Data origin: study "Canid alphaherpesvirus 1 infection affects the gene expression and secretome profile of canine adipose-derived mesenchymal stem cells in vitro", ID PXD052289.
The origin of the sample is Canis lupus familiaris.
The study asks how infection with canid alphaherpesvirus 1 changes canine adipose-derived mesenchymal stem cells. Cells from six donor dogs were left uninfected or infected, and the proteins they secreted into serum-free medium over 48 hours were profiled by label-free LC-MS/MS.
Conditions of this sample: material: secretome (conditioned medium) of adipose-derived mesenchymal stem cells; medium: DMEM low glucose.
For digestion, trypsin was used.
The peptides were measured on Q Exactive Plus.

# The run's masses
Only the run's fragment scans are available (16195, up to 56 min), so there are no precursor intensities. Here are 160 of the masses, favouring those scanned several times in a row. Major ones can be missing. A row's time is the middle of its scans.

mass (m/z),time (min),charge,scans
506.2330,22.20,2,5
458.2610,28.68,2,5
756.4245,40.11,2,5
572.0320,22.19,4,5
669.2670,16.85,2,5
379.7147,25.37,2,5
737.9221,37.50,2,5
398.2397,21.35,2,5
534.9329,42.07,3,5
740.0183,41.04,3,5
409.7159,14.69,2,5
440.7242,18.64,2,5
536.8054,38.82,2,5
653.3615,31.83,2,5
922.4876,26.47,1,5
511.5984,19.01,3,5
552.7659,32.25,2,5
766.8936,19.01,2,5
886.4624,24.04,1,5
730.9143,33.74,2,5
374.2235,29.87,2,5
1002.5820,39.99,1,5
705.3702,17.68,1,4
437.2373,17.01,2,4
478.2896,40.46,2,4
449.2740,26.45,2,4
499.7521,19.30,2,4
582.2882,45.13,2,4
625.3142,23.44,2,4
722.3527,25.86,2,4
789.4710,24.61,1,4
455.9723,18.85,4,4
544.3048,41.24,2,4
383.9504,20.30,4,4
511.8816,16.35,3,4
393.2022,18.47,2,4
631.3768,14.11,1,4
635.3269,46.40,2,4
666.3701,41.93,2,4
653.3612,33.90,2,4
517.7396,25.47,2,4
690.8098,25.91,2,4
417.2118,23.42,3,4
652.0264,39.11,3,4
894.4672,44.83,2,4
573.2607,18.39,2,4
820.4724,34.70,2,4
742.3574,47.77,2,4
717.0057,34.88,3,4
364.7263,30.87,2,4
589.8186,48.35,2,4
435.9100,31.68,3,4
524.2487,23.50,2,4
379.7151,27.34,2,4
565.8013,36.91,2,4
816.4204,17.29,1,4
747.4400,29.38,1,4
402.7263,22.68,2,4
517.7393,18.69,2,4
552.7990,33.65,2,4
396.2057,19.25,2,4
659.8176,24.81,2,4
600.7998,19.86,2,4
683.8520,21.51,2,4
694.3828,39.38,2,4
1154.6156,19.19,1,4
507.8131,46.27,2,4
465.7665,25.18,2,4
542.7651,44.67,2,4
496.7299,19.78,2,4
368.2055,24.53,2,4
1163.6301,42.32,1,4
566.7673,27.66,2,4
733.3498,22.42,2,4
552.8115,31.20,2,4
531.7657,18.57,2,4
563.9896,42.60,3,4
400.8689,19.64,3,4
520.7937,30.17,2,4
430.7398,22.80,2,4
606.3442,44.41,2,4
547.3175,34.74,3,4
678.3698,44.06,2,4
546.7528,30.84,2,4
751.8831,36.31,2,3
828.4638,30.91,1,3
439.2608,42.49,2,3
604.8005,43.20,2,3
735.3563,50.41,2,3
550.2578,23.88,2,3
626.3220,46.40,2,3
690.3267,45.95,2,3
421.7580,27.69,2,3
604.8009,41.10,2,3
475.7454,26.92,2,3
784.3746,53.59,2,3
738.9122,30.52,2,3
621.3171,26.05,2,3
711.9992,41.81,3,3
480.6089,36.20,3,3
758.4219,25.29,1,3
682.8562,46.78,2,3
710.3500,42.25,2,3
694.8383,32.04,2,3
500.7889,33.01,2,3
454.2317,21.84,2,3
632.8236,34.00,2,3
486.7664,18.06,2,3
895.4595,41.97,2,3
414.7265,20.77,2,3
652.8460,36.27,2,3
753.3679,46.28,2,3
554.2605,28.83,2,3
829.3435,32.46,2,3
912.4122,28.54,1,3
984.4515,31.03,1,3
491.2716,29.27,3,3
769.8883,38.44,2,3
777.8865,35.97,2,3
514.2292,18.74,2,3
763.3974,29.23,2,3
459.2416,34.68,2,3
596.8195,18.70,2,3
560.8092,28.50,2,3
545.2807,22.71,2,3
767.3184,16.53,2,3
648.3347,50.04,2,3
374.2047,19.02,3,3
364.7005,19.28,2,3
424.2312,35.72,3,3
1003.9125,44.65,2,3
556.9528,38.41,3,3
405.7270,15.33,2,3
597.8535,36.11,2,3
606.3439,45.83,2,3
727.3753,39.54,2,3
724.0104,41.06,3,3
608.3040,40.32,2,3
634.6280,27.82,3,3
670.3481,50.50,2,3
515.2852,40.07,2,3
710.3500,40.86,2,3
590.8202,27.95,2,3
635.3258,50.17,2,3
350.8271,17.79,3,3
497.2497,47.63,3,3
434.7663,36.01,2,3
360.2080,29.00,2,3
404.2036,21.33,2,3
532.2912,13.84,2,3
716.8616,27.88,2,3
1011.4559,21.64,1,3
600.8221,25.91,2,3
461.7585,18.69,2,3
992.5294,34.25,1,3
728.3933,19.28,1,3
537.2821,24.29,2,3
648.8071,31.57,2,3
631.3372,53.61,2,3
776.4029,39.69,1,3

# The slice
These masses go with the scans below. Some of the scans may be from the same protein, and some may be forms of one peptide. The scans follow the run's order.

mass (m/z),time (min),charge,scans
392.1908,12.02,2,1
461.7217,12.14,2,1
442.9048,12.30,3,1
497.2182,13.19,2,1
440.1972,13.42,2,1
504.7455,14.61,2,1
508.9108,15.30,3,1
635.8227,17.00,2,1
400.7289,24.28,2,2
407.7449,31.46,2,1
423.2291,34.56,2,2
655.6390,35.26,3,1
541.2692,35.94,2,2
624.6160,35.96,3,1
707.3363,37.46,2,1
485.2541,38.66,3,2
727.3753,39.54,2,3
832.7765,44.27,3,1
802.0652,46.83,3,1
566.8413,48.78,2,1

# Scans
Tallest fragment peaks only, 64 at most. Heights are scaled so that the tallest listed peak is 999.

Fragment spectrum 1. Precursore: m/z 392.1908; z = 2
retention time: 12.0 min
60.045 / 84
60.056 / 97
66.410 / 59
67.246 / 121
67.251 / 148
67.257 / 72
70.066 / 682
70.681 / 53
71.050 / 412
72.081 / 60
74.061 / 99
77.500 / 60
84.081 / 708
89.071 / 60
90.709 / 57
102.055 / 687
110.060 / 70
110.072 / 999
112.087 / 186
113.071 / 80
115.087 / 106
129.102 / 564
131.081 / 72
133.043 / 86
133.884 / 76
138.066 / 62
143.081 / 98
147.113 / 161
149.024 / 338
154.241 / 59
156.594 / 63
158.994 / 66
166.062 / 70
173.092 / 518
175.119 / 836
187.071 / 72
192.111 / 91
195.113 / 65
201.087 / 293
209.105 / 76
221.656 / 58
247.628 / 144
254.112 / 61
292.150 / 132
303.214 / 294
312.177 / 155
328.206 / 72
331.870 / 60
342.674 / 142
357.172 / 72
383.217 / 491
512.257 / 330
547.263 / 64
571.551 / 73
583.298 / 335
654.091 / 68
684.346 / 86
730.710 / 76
Peak identities: y(1) +R (175.119), y(2) +H (312.177), y(3) +A (383.217), y(4) +E (512.257), y(5) +A (583.298), y(5)++ (292.150), b(2) +EA (201.087), y(4)-H2O++ (247.628), b(3)-H2O (254.112), a(1) (102.055), a(2) (173.092), int(AA-CO) (115.087), int(AA) (143.081), int(AH) (209.105), immonium H (110.072), immonium R-NH3 (112.087)
ID: EAAEAHR
Match confidence: 0.95
Also possible: none in contention

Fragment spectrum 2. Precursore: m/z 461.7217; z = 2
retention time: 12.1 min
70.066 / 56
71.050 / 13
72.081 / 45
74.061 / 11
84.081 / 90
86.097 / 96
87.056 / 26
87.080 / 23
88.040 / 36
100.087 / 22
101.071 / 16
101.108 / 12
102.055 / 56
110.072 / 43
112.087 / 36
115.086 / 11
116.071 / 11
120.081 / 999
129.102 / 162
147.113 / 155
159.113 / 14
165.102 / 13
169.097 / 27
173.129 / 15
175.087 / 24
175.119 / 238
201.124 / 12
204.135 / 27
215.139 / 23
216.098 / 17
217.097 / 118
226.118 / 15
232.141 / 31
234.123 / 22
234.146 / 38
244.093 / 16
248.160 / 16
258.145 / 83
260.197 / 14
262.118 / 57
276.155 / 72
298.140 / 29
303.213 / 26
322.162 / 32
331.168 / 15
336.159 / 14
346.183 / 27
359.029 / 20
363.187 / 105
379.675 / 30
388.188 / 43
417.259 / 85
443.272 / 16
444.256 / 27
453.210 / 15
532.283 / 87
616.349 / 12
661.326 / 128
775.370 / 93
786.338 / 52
Peak identities: y(1) +R (175.119), y(2) +K (303.213), y(3) +N (417.259), y(4) +D (532.283), y(5) +E (661.326), y(5)++ (331.168), y(6) +N (775.370), y(6)++ (388.188), b(2) +FN (262.118), y(5)-H2O++ (322.162), y(6)-NH3++ (379.675), a(2) (234.123), precursor-NH3++ (453.210), int(NE-CO) (216.098), int(NE) (244.093), immonium K-NH3 (84.081), immonium N (87.056), immonium D (88.040), immonium K (101.108), immonium E (102.055), immonium R-NH3 (112.087), immonium F (120.081)
ID: FNEDNKR
Match confidence: 0.99
Also possible: none in contention

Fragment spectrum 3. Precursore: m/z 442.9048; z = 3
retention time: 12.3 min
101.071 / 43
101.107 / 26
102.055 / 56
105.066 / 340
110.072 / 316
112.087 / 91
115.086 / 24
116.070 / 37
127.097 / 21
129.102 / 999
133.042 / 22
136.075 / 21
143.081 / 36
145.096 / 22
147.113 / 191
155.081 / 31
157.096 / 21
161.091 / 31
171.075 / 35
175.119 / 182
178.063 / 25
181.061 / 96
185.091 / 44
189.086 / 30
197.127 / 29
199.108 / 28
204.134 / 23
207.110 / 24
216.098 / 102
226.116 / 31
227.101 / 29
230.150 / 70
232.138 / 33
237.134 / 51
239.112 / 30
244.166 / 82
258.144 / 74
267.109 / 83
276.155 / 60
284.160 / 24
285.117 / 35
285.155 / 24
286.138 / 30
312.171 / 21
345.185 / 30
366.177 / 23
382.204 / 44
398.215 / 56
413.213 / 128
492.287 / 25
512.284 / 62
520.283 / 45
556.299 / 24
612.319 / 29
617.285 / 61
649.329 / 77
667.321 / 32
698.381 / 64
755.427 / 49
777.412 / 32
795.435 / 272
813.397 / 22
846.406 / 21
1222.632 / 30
Peak identities: y(1) +K (147.113), y(2) +E (276.155), y(3) +H (413.213), y(3)++ (207.110), y(4) +V (512.284), y(6) +SV (698.381), y(7) +P (795.435), y(7)++ (398.215), b(2) +SQ (216.098), y(1)-H2O (129.102), y(2)-H2O (258.144), y(11)-NH3 (1222.632), b(3)-H2O (285.117), int(PSV) (284.160), int(VHE) (366.177), int(PSVVH) (520.283), int(PSVVHE) (649.329), immonium Q (101.071), immonium K (101.107), immonium E (102.055), immonium H (110.072)
ID: SQSTKPSVVHEK
Match confidence: 0.99
Also possible: none in contention

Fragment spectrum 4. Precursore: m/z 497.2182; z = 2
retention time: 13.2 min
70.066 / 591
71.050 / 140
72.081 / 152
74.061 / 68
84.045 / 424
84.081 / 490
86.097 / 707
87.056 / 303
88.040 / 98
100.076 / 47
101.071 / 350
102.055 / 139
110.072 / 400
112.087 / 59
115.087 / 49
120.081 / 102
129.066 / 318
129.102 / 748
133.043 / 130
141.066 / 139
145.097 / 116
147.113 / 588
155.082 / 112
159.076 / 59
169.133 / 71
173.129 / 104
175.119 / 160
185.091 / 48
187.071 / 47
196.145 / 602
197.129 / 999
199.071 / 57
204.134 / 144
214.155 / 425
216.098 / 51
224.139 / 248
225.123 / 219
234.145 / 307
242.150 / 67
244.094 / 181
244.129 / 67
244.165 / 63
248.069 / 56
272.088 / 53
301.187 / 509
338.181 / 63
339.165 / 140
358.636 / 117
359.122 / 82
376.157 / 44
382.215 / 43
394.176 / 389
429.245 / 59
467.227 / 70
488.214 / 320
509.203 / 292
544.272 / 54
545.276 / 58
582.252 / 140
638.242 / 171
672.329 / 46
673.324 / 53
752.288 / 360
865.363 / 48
Peak identities: y(1) +K (147.113), y(2) +S (234.145), y(3) +C(+57.02) (394.176), y(4) +D (509.203), y(5) +E (638.242), y(6) +N (752.288), b(2) +QL (242.150), y(1)-H2O (129.102), b(2)-H2O (224.139), b(2)-NH3 (225.123), b(3)-H2O (338.181), b(3)-NH3 (339.165), b(4)-H2O (467.227), b(5)-H2O (582.252), a(1) (101.071), a(2) (214.155), precursor-H2O++ (488.214), int(NED) (359.122), immonium E-H2O (84.045), immonium K-NH3 (84.081), immonium L/I (86.097), immonium N (87.056), immonium D (88.040), immonium E (102.055), immonium C(cam) (133.043)
ID: QLNEDC(+57.02)SK
Match confidence: 0.99
Also possible: none in contention

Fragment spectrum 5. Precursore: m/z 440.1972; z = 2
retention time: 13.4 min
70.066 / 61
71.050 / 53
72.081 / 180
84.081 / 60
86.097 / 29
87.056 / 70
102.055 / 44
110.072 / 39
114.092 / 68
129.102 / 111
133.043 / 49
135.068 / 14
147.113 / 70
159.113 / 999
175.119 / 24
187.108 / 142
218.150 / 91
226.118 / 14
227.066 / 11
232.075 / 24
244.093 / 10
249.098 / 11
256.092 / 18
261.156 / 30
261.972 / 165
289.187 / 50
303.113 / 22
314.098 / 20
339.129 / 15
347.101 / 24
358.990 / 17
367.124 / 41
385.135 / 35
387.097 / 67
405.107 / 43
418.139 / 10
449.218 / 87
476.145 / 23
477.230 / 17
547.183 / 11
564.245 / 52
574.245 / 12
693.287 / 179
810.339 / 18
Peak identities: y(1) +K (147.113), y(4) +EC(+57.02)Q (564.245), y(5) +E (693.287), b(2) +SV (187.108), y(1)-H2O (129.102), a(2) (159.113), int(EC(+57.02)Q) (418.139), int(EEC(+57.02)Q) (547.183), immonium V (72.081), immonium K-NH3 (84.081), immonium E (102.055), immonium C(cam) (133.043)
ID: SVEEC(+57.02)QK
Match confidence: 0.80
Also possible: none in contention

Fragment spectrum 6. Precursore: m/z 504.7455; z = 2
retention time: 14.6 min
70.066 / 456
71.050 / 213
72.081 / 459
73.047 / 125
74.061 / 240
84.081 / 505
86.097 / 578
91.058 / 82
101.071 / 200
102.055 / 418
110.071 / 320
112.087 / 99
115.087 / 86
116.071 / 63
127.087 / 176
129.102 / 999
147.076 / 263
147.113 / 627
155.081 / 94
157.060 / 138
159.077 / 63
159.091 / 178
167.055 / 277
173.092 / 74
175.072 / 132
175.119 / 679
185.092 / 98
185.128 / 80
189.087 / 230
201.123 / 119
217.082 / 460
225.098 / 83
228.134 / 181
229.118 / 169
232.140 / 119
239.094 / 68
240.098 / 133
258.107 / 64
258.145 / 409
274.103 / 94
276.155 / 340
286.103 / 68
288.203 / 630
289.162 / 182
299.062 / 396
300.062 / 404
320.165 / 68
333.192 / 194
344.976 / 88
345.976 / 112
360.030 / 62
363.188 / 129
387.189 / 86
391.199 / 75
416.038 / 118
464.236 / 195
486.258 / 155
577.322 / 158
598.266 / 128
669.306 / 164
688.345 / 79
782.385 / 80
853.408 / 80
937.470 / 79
Peak identities: y(1) +K (147.113), y(2) +E (276.155), y(3) +S (363.188), y(4) +T (464.236), y(5) +L (577.322), y(5)++ (289.162), b(2) +SS (175.072), y(1)-H2O (129.102), y(2)-H2O (258.145), y(6)-NH3 (688.345), b(2)-H2O (157.060), b(3)-H2O (286.103), a(2) (147.076), immonium T (74.061), immonium K-NH3 (84.081), immonium L/I (86.097), immonium Q (101.071), immonium E (102.055)
ID: SSEQLTSEK
Match confidence: 0.99
Also possible: none in contention

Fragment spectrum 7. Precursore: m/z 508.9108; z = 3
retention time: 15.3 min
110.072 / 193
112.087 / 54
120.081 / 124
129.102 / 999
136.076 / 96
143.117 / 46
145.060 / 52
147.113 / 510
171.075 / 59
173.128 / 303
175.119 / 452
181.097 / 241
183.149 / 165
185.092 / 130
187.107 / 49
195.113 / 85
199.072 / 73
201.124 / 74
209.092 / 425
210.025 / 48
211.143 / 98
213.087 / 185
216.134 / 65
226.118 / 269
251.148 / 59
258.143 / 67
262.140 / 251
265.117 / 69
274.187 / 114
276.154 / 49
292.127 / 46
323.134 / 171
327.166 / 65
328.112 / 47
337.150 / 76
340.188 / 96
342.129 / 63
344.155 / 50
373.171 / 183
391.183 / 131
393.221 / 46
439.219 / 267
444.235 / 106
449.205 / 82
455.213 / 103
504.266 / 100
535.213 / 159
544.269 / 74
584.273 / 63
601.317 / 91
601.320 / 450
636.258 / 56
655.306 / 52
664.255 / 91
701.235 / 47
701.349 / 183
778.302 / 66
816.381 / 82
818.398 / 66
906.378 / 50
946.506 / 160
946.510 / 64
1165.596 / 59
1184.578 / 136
Peak identities: y(1) +K (147.113), y(2) +D (262.140), y(3) +E (391.183), y(4) +I (504.266), y(5) +P (601.320), y(9)++ (544.269), y(10) +P (1184.578), b(2) +QP (226.118), y(1)-H2O (129.102), y(3)-H2O (373.171), b(2)-NH3 (209.092), b(3)-H2O (323.134), b(5)-H2O (535.213), b(6)-H2O (664.255), b(7)-H2O (778.302), int(DPD) (328.112), int(PIE) (340.188), int(PDE) (342.129), int(PIED) (455.213)
ID: QPDPDENKPIEDK
Match confidence: 0.99
Also possible: none in contention

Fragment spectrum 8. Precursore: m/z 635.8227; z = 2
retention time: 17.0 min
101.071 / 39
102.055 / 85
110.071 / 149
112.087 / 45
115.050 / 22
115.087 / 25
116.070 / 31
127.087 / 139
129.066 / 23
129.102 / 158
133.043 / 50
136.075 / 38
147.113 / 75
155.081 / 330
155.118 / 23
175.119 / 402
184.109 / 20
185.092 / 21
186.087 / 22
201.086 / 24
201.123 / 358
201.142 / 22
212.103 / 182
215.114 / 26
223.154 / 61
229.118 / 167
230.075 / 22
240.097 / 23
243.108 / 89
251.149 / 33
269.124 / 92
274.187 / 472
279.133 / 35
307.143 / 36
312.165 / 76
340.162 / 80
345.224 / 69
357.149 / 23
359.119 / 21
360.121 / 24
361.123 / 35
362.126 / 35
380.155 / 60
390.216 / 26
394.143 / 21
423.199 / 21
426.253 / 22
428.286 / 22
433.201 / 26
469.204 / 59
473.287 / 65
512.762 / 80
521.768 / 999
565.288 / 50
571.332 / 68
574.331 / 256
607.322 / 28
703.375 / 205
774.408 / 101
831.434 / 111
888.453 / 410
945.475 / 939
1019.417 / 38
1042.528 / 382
Peak identities: y(1) +R (175.119), y(2) +V (274.187), y(3) +A (345.224), y(4) +Q (473.287), y(5) +T (574.331), y(6) +E (703.375), y(7) +A (774.408), y(8) +G (831.434), y(9) +G (888.453), y(10) +G (945.475), y(11) +P (1042.528), y(11)++ (521.768), b(2) +VE (229.118), y(11)-H2O++ (512.762), a(2) (201.123), int(GG) (115.050), int(PG-CO) (127.087), int(GA) (129.066), int(PG) (155.081), int(GGA) (186.087), int(AE) (201.086), int(PGG) (212.103), int(GGGA) (243.108), int(PGGG) (269.124), int(PGGGA) (340.162), int(PGGGAE) (469.204), immonium Q (101.071), immonium E (102.055), immonium R-NH3 (112.087)
ID: VEPGGGAETQAVR
Match confidence: 0.99
Also possible: none in contention

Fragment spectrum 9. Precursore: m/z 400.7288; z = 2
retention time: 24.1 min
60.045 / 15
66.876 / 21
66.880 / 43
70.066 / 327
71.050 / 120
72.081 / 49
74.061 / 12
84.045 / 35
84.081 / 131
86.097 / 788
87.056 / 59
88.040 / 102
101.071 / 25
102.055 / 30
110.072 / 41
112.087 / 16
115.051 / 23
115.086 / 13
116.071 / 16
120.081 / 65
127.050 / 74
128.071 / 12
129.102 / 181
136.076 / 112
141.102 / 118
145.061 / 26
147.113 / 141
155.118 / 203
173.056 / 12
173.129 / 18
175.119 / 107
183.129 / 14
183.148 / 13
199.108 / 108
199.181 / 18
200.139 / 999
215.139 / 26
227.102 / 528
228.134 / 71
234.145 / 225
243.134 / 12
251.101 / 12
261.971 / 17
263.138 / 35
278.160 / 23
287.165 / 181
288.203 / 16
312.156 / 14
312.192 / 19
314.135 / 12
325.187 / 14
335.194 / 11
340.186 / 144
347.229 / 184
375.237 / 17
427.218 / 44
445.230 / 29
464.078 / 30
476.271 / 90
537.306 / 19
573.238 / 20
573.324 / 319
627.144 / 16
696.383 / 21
Peak identities: y(1) +K (147.113), y(2) +S (234.145), y(3) +I (347.229), y(4) +E (476.271), y(5) +P (573.324), y(5)++ (287.165), b(2) +NL (228.134), b(3) +P (325.187), y(1)-H2O (129.102), y(5)-H2O++ (278.160), y(6)-NH3++ (335.194), a(1) (87.056), a(2) (200.139), int(PE-CO) (199.108), int(EI-CO) (215.139), int(PE) (227.102), int(EI) (243.134), int(LPE) (340.186), int(PEIS) (427.218), immonium S (60.045), immonium P (70.066), immonium E-H2O (84.045), immonium K-NH3 (84.081), immonium L/I (86.097), immonium E (102.055)
ID: NLPEISK
Match confidence: 0.90
Also possible: none in contention

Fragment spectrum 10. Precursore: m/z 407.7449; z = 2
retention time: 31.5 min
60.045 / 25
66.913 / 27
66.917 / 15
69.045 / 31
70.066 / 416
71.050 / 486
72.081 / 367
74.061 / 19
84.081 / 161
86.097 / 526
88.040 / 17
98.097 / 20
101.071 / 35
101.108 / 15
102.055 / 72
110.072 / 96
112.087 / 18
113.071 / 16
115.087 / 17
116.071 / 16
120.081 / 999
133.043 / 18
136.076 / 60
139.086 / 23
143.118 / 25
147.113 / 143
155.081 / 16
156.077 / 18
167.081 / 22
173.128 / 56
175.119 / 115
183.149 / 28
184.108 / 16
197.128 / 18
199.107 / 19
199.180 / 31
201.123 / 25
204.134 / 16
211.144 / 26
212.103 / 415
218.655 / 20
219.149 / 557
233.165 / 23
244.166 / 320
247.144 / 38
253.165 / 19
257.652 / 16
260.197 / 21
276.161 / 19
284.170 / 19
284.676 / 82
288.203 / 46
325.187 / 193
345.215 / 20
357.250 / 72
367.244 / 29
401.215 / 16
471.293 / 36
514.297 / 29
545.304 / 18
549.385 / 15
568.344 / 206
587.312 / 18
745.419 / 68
Peak identities: y(1) +K (147.113), y(2) +P (244.166), y(3) +L (357.250), y(4) +N (471.293), y(5) +P (568.344), y(5)++ (284.676), b(2) +FV (247.144), y(5)-NH3++ (276.161), a(2) (219.149), int(LP-CO) (183.149), int(PN-CO) (184.108), int(VP) (197.128), int(LP) (211.144), int(PN) (212.103), int(PNL) (325.187), immonium P (70.066), immonium V (72.081), immonium K-NH3 (84.081), immonium L/I (86.097), immonium K (101.108), immonium F (120.081)
ID: FVPNLPK
Match confidence: 0.90
Also possible: none in contention

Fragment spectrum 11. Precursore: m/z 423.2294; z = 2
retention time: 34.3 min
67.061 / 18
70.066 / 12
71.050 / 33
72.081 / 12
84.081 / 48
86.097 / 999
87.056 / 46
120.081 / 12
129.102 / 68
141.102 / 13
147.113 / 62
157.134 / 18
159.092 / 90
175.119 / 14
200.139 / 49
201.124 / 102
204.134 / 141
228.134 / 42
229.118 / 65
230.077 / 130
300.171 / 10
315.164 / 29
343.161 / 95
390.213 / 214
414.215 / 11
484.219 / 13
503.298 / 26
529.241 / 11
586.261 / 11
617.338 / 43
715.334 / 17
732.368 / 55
Peak identities: y(1) +K (147.113), y(2) +G (204.134), y(3) +W (390.213), y(4) +I (503.298), y(5) +N (617.338), y(6) +D (732.368), b(2) +LD (229.118), b(3) +N (343.161), y(1)-H2O (129.102), y(6)-NH3 (715.334), a(2) (201.124), a(3) (315.164), int(NI-CO) (200.139), int(NI) (228.134), int(DN) (230.077), int(IW) (300.171), int(NIW) (414.215), int(DNIW) (529.241), immonium K-NH3 (84.081), immonium L/I (86.097), immonium N (87.056), immonium W (159.092)
ID: LDNIWGK
Match confidence: 0.99
Also possible: none in contention

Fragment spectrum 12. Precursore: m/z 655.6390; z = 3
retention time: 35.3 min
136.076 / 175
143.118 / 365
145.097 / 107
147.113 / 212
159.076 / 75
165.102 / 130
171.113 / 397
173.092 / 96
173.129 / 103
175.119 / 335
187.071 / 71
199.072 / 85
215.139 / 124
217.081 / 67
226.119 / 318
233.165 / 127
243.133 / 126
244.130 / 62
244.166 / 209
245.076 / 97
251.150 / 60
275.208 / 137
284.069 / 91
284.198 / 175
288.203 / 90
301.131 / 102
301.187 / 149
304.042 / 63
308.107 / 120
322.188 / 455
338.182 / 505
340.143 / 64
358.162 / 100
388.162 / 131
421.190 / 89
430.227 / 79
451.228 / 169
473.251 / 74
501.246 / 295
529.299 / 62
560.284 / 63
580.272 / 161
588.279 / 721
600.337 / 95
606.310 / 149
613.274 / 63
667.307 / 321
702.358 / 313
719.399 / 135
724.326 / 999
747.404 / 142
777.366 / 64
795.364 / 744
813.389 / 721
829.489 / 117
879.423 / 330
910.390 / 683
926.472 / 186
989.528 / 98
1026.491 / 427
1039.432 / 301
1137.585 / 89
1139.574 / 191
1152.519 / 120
Peak identities: y(1) +R (175.119), y(2) +F (322.188), y(3) +E (451.228), y(3)++ (226.119), y(4) +E (580.272), y(5) +S (667.307), y(6) +G (724.326), y(7) +A (795.364), y(8) +D (910.390), y(9) +E (1039.432), y(10) +L (1152.519), b(3) +SIH (338.182), b(4) +Y (501.246), b(5) +S (588.279), b(7) +PQ (813.389), b(8) +L (926.472), a(2) (173.129), a(4) (473.251), a(5) (560.284), int(DA-CO) (159.076), int(DA) (187.071), int(SE-H2O) (199.072), int(LE-CO) (215.139), int(SE) (217.081), int(LE) (243.133), int(ED) (245.076), int(IH) (251.150), int(HY) (301.131), int(LED) (358.162), int(HYS) (388.162), immonium Y (136.076)
ID: SIHYSPQLEDAGSEEFR
Match confidence: 0.99
Also possible: none in contention
Further peaks fit a co-eluting peptide: AVLFC(+57.02)LSEDKK (2+, m/z 655.34): y(1) (147.113), b(2) (171.113), y(2) (275.208), b(3) (284.198), y(5) (606.310), y(6) (719.399), y(7) (879.423), y(8) (1026.491), y(9) (1139.574)

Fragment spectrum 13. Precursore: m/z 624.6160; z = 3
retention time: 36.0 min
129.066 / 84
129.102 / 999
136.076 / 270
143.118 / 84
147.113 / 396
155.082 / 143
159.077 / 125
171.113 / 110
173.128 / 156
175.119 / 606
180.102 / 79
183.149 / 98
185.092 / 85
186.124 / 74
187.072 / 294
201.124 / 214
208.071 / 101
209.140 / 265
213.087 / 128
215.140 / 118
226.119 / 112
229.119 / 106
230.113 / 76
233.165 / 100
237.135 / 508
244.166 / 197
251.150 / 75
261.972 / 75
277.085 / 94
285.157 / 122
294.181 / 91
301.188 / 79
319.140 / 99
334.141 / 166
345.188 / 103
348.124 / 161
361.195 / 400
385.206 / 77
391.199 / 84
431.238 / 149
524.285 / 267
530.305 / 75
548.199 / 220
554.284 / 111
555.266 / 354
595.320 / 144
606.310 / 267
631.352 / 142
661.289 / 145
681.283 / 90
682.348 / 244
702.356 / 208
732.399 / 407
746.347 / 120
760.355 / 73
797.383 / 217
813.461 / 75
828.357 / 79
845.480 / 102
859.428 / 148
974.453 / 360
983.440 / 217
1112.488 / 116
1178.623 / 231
Peak identities: y(1) +R (175.119), y(4) +YSV (524.285), y(5) +A (595.320), y(6) +S (682.348), y(7) +D (797.383), y(9) +GE (983.440), y(10) +E (1112.488), b(2) +M(+15.99)E (277.085), b(3) +A (348.124), b(5) +AE (548.199), b(6) +I (661.289), b(7) +V (760.355), b(2)-CH4SO (213.087), int(AAEI) (385.206), immonium Y (136.076)
ID: M(+15.99)EAAEIVEGEDSAYSVR
Match confidence: 0.99
Also possible: none in contention

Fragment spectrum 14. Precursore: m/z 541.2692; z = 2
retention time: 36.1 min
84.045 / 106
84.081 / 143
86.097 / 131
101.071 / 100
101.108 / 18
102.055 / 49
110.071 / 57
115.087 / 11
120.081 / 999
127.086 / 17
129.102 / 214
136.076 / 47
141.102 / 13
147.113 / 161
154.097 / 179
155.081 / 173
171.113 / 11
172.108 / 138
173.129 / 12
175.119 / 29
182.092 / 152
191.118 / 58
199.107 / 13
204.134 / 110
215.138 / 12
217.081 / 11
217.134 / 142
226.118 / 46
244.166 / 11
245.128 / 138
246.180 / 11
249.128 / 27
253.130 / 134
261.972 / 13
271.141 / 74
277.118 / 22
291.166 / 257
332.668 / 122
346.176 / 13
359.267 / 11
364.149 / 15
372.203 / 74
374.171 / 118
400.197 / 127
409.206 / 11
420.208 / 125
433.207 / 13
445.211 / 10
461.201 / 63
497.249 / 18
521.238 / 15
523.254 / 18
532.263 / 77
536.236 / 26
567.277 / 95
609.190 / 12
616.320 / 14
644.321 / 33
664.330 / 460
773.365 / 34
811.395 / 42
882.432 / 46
Peak identities: y(1) +K (147.113), y(2) +G (204.134), y(3) +S (291.166), y(4) +E (420.208), y(5) +F (567.277), y(6) +P (664.330), y(6)++ (332.668), y(7) +F (811.395), y(8) +A (882.432), b(3) +QAA (271.141), y(1)-H2O (129.102), y(8)-NH3++ (433.207), b(2)-H2O (182.092), b(3)-H2O (253.130), b(4)-H2O (400.197), b(5)-H2O (497.249), b(6)-H2O (644.321), b(7)-H2O (773.365), a(1) (101.071), a(2) (172.108), precursor-H2O++ (532.263), int(ES) (217.081), int(FP-CO) (217.134), int(FP) (245.128), int(FE) (277.118), int(FES) (364.149), int(PFE) (374.171), int(PFES) (461.201), int(FPFE) (521.238), immonium E-H2O (84.045), immonium K-NH3 (84.081), immonium K (101.108), immonium E (102.055), immonium F (120.081)
ID: QAAFPFESGK
Match confidence: 0.99
Also possible: none in contention

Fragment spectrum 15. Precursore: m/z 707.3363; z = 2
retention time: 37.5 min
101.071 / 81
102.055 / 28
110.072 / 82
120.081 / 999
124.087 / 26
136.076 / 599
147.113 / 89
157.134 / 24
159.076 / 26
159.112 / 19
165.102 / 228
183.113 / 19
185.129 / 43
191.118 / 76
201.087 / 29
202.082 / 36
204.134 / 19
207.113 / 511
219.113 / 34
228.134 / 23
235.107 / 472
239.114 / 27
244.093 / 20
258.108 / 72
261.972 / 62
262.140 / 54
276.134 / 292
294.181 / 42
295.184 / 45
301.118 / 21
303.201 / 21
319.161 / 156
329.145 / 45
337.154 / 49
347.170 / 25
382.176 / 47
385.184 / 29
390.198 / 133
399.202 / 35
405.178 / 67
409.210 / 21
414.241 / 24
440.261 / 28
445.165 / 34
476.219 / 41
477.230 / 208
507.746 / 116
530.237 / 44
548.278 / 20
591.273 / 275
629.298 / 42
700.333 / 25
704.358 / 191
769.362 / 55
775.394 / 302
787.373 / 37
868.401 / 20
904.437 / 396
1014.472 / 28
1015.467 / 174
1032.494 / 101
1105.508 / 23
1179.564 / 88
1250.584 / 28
Peak identities: y(1) +K (147.113), y(2) +D (262.140), y(3) +G (319.161), y(4) +A (390.198), y(5) +S (477.230), y(6) +N (591.273), y(7) +L (704.358), y(8) +A (775.394), y(9) +E (904.437), y(10) +Q (1032.494), y(11) +F (1179.564), b(2) +YA (235.107), b(3) +F (382.176), y(10)-NH3 (1015.467), y(10)-H2O++ (507.746), a(2) (207.113), int(AL-CO) (157.134), int(SA) (159.076), int(AL) (185.129), int(AF-CO) (191.118), int(EA) (201.087), int(NS) (202.082), int(AF) (219.113), int(LN) (228.134), int(AGD) (244.093), int(QE) (258.108), int(FQ) (276.134), int(QEA) (329.145), int(AFQ) (347.170), int(FQE) (405.178), immonium Q (101.071), immonium E (102.055), immonium F (120.081), immonium Y (136.076)
ID: YAFQEALNSAGDK
Match confidence: 0.99
Also possible: none in contention
Further peaks fit a co-eluting peptide: HTFSGVASVESSSGEAFHVGK (3+, m/z 707.34): y(2) (204.134), b(2) (239.114), y(3) (303.201), y(4) (440.261), b(5) (530.237), b(8) (787.373)

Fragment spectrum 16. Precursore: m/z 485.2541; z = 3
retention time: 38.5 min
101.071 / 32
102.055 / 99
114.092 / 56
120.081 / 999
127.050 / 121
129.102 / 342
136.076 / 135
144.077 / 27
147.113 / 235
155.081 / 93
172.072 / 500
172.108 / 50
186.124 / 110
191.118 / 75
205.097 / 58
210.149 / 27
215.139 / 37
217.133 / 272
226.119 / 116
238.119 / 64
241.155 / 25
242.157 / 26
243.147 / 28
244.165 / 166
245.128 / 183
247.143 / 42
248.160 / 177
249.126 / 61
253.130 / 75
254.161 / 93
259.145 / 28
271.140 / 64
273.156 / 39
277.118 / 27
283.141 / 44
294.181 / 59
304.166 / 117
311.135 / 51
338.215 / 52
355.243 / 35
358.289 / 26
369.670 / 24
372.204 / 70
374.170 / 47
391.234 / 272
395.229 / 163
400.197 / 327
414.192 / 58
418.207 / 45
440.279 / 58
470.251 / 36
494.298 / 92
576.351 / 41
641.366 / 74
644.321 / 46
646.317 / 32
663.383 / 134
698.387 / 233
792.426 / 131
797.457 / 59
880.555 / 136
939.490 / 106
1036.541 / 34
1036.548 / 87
Against scan 14, this peptide measures about 372.22 Da heavier. The peaks in common include that scan's b(3) and y(1). Shifted by that mass: that scan's y(2) to 576.351 (y(5) here), y(3) to 663.383 (y(6) here), y(4) to 792.426 (y(7) here), y(5) to 939.490 (y(8) here), y(6) to 1036.548 (y(9) here).
Peak identities: y(1) +K (147.113), y(2) +F (294.181), y(3) +P (391.234), y(5) +GK (576.351), y(6) +S (663.383), y(7) +E (792.426), y(8) +F (939.490), y(8)++ (470.251), y(9) +P (1036.548), b(3) +QAA (271.140), b(4) +F (418.207), y(1)-H2O (129.102), b(3)-H2O (253.130), b(4)-H2O (400.197), b(6)-H2O (644.321), a(1) (101.071), a(2) (172.108), a(3) (243.147), int(SGK) (273.156), int(PFE) (374.170), int(PFESGK) (646.317), immonium E (102.055), immonium F (120.081)
ID: QAAFPFESGKPFK
Match confidence: 0.99
Also possible: none in contention
Further peaks fit a co-eluting peptide: GNVGFVFTK (2+, m/z 484.76): b(2) (172.072), y(2) (248.160), y(3) (395.229), y(4) (494.298), y(5) (641.366), y(6) (698.387), y(7) (797.457)

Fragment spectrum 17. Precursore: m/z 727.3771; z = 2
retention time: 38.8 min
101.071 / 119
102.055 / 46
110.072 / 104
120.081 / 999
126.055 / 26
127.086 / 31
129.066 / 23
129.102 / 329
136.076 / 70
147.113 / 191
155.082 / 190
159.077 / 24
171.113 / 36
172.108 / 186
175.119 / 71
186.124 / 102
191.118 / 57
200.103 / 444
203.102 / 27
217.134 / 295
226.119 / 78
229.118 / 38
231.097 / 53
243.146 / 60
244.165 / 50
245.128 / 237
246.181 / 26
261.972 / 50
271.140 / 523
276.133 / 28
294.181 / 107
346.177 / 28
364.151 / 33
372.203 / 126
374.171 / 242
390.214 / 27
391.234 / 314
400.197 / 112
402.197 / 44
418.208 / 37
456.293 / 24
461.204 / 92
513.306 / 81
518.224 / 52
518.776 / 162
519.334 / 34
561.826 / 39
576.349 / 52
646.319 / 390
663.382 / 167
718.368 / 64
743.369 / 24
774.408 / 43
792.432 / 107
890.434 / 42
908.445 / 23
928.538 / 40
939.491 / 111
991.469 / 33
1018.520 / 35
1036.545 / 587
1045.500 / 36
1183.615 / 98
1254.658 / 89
The same neutral mass as scan 16, in a different charge state and at about the same time. Shared peaks include scan 16's y(1), y(2), y(3), y(5), y(6), y(7), y(8) and y(9).
Peak identities: y(1) +K (147.113), y(2) +F (294.181), y(3) +P (391.234), y(4) +K (519.334), y(5) +G (576.349), y(6) +S (663.382), y(7) +E (792.432), y(8) +F (939.491), y(9) +P (1036.545), y(9)++ (518.776), y(10) +F (1183.615), y(11) +A (1254.658), b(2) +QA (200.103), b(3) +A (271.140), b(4) +F (418.208), y(1)-H2O (129.102), y(7)-H2O (774.408), b(4)-H2O (400.197), a(1) (101.071), a(2) (172.108), a(3) (243.146), a(4) (390.214), precursor-H2O++ (718.368), int(GK) (186.124), int(FP-CO) (217.134), int(FP) (245.128), int(FES) (364.151), int(PFE) (374.171), int(ESGK) (402.197), int(PFES) (461.204), int(PFESG) (518.224), int(PFESGK) (646.319), immonium E (102.055), immonium F (120.081)
ID: QAAFPFESGKPFK
Match confidence: 0.99
Also possible: none in contention

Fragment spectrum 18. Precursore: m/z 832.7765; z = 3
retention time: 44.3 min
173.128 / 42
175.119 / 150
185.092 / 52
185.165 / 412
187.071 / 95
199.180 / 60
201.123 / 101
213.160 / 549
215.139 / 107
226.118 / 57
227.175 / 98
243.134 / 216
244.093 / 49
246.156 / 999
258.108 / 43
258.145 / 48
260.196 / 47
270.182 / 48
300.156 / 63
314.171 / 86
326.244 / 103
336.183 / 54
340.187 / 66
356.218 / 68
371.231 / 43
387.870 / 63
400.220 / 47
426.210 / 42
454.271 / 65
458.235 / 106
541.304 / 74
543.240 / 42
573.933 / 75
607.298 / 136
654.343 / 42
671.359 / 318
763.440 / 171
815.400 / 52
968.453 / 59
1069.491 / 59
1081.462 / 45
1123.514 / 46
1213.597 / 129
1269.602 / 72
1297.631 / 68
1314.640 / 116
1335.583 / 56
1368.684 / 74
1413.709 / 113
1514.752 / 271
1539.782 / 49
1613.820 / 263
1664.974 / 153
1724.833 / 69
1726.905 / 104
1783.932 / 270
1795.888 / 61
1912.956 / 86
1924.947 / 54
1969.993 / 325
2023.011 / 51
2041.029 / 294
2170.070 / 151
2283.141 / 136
Peak identities: y(1) +R (175.119), y(2) +A (246.156), y(4) +PD (458.235), y(6) +GR (671.359), y(6)++ (336.183), y(12) (1213.597), y(12)++ (607.298), y(13) +T (1314.640), y(14) +V (1413.709), y(15) +T (1514.752), y(16) +V (1613.820), y(17) +L (1726.905), y(18) +G (1783.932), y(19) +E (1912.956), y(20) +G (1969.993), y(21) +A (2041.029), y(22) +E (2170.070), y(23) +L (2283.141), b(2) +VL (213.160), b(3) +L (326.244), y(21)-H2O (2023.011), a(2) (185.165), int(VT-CO) (173.128), int(GE) (187.071), int(LL-CO) (199.180), int(VT) (201.123), int(LE-CO) (215.139), int(LL) (227.175), int(LE) (243.134), int(GEG) (244.093), int(EAG) (258.108), int(GLV) (270.182), int(EGL) (300.156), int(LEA) (314.171), int(LLE) (356.218), int(GLVT) (371.231), int(DGRP) (426.210), int(PTTGAD) (543.240)
ID: VLLEAGEGLVTVTPTTGADGRPDAR at M+1
Match confidence: 0.99
Also possible: none in contention

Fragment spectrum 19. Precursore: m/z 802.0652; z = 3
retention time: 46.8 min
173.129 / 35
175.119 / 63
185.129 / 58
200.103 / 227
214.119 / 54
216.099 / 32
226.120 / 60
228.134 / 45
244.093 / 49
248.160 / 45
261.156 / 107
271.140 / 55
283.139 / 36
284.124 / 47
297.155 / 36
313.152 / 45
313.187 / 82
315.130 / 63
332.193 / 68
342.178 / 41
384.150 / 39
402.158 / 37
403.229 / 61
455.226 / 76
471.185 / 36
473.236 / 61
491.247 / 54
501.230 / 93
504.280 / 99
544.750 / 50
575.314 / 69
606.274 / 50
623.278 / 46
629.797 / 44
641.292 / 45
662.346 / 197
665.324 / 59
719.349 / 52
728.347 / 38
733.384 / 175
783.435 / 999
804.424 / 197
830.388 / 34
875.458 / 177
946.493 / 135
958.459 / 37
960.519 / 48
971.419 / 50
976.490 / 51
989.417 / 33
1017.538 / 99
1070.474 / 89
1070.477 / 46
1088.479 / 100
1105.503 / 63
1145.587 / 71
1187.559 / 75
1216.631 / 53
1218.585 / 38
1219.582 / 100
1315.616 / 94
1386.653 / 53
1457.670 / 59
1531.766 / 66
Peak identities: y(2) +NK (261.156), y(3) +A (332.193), y(4) +A (403.229), y(5) +T (504.280), y(6) +A (575.314), y(7) +S (662.346), y(8) +A (733.384), y(9) +A (804.424), y(10) +A (875.458), y(11) +A (946.493), y(12) +A (1017.538), y(14) +GA (1145.587), y(15) +A (1216.631), b(2) +AQ (200.103), b(3) +D (315.130), b(4) +S (402.158), b(5) +V (501.230), b(11) (989.417), b(12) +V (1088.479), b(13) +V (1187.559), b(15) +AG (1315.616), b(16) +A (1386.653), b(17) +A (1457.670), b(4)-H2O (384.150), b(7)-H2O (641.292), b(11)-H2O (971.419), b(12)-H2O (1070.474), a(5) (473.236), int(AAA) (214.119), int(SAG) (216.099), int(VAG) (228.134), int(QD) (244.093), int(AGAA) (271.140)
ID: AQDSVSAGGESVVAGAAAAAASATAANK at M+1
Match confidence: 0.99
Also possible: none in contention

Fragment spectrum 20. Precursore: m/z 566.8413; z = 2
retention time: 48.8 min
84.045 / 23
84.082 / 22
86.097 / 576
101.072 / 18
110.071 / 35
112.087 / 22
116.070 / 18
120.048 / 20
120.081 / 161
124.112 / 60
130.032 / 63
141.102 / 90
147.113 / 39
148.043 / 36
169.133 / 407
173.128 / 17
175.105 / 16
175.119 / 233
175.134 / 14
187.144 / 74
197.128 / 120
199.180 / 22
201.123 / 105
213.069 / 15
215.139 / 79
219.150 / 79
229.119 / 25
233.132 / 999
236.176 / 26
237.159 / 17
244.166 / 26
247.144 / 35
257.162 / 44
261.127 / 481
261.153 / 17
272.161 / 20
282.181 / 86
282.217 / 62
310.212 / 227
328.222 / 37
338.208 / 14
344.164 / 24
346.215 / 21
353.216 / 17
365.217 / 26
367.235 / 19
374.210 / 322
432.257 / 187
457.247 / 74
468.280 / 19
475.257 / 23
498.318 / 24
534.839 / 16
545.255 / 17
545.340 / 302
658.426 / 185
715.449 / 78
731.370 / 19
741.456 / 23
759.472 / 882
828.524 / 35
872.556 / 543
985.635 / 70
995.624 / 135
Peak identities: y(1) +R (175.119), y(4) +GTV (432.257), y(5) +L (545.340), y(6) +I (658.426), y(7) +T (759.472), y(8) +I (872.556), y(9) +L (985.635), b(2) +M(+15.99)L (261.127), b(3) +I (374.210), b(4) +T (475.257), y(2)-NH3 (257.162), y(7)-H2O (741.456), b(2)-CH4SO (197.128), b(3)-CH4SO (310.212), b(4)-H2O (457.247), a(1) (120.048), a(2) (233.132), a(3) (346.215), precursor-CH4SO++ (534.839), int(TV-CO) (173.128), int(IT-CO) (187.144), int(TV) (201.123), int(IT) (215.139), int(LGT) (272.161), int(LIT) (328.222), immonium L/I (86.097), immonium R-NH3 (112.087)
ID: M(+15.99)LITILGTVR
Match confidence: 0.99
Also possible: none in contention

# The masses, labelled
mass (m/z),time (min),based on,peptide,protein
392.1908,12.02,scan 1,EAAEAHR,METAP2
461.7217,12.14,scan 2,FNEDNKR,LGALS3
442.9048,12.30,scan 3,SQSTKPSVVHEK,CAST
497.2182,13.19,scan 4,QLNEDC(+57.02)SK,CCN1
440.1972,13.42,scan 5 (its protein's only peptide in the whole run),SVEEC(+57.02)QK (uncertain),"KLKB1, if the peptide is right (rests on one peptide)"
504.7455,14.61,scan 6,SSEQLTSEK,CAST
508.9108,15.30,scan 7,QPDPDENKPIEDK,CAST
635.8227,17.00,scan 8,VEPGGGAETQAVR,FLNC
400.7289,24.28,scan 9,NLPEISK,LGALS3
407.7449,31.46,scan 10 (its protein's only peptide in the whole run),FVPNLPK,DPP3 (rests on one peptide)
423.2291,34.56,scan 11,LDNIWGK,LGALS3
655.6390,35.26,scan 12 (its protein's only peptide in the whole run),SIHYSPQLEDAGSEEFR,HSPG2 (rests on one peptide)
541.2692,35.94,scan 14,QAAFPFESGK,LGALS3
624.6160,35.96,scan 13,M(+15.99)EAAEIVEGEDSAYSVR,FLNC
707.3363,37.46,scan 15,YAFQEALNSAGDK,Thioredoxin (A0A8C0N3X1)
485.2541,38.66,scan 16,QAAFPFESGKPFK,LGALS3
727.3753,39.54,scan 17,QAAFPFESGKPFK,LGALS3
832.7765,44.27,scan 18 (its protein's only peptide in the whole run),VLLEAGEGLVTVTPTTGADGRPDAR at M+1,DPP3 (rests on one peptide)
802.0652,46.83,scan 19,AQDSVSAGGESVVAGAAAAAASATAANK at M+1,CAST
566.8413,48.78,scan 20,M(+15.99)LITILGTVR,LGALS3

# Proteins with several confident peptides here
- Scans 2, 9, 11, 14, 16, 17 and 20: 6 peptides of Galectin-3 (LGALS3, P38486). These scans cover residues 176-185, 209-215, 223-229, 233-245 and 273-279 of its 296 residues.
- Scans 3, 6, 7 and 19: 4 peptides of Calpastatin (CAST, A0A8C0N720). These scans cover residues 122-133, 170-178, 186-213 and 673-685 of its 918 residues.
- Scans 8 and 13: 2 peptides of Filamin C (FLNC, A0A8C0SKS1). These scans cover residues 1016-1028 and 2256-2272 of its 2720 residues.
- Scans 10 and 18: 2 peptides of Dipeptidyl peptidase 3 (DPP3, A0A8C0NJ31). These scans cover residues 134-140 and 598-622 of its 757 residues.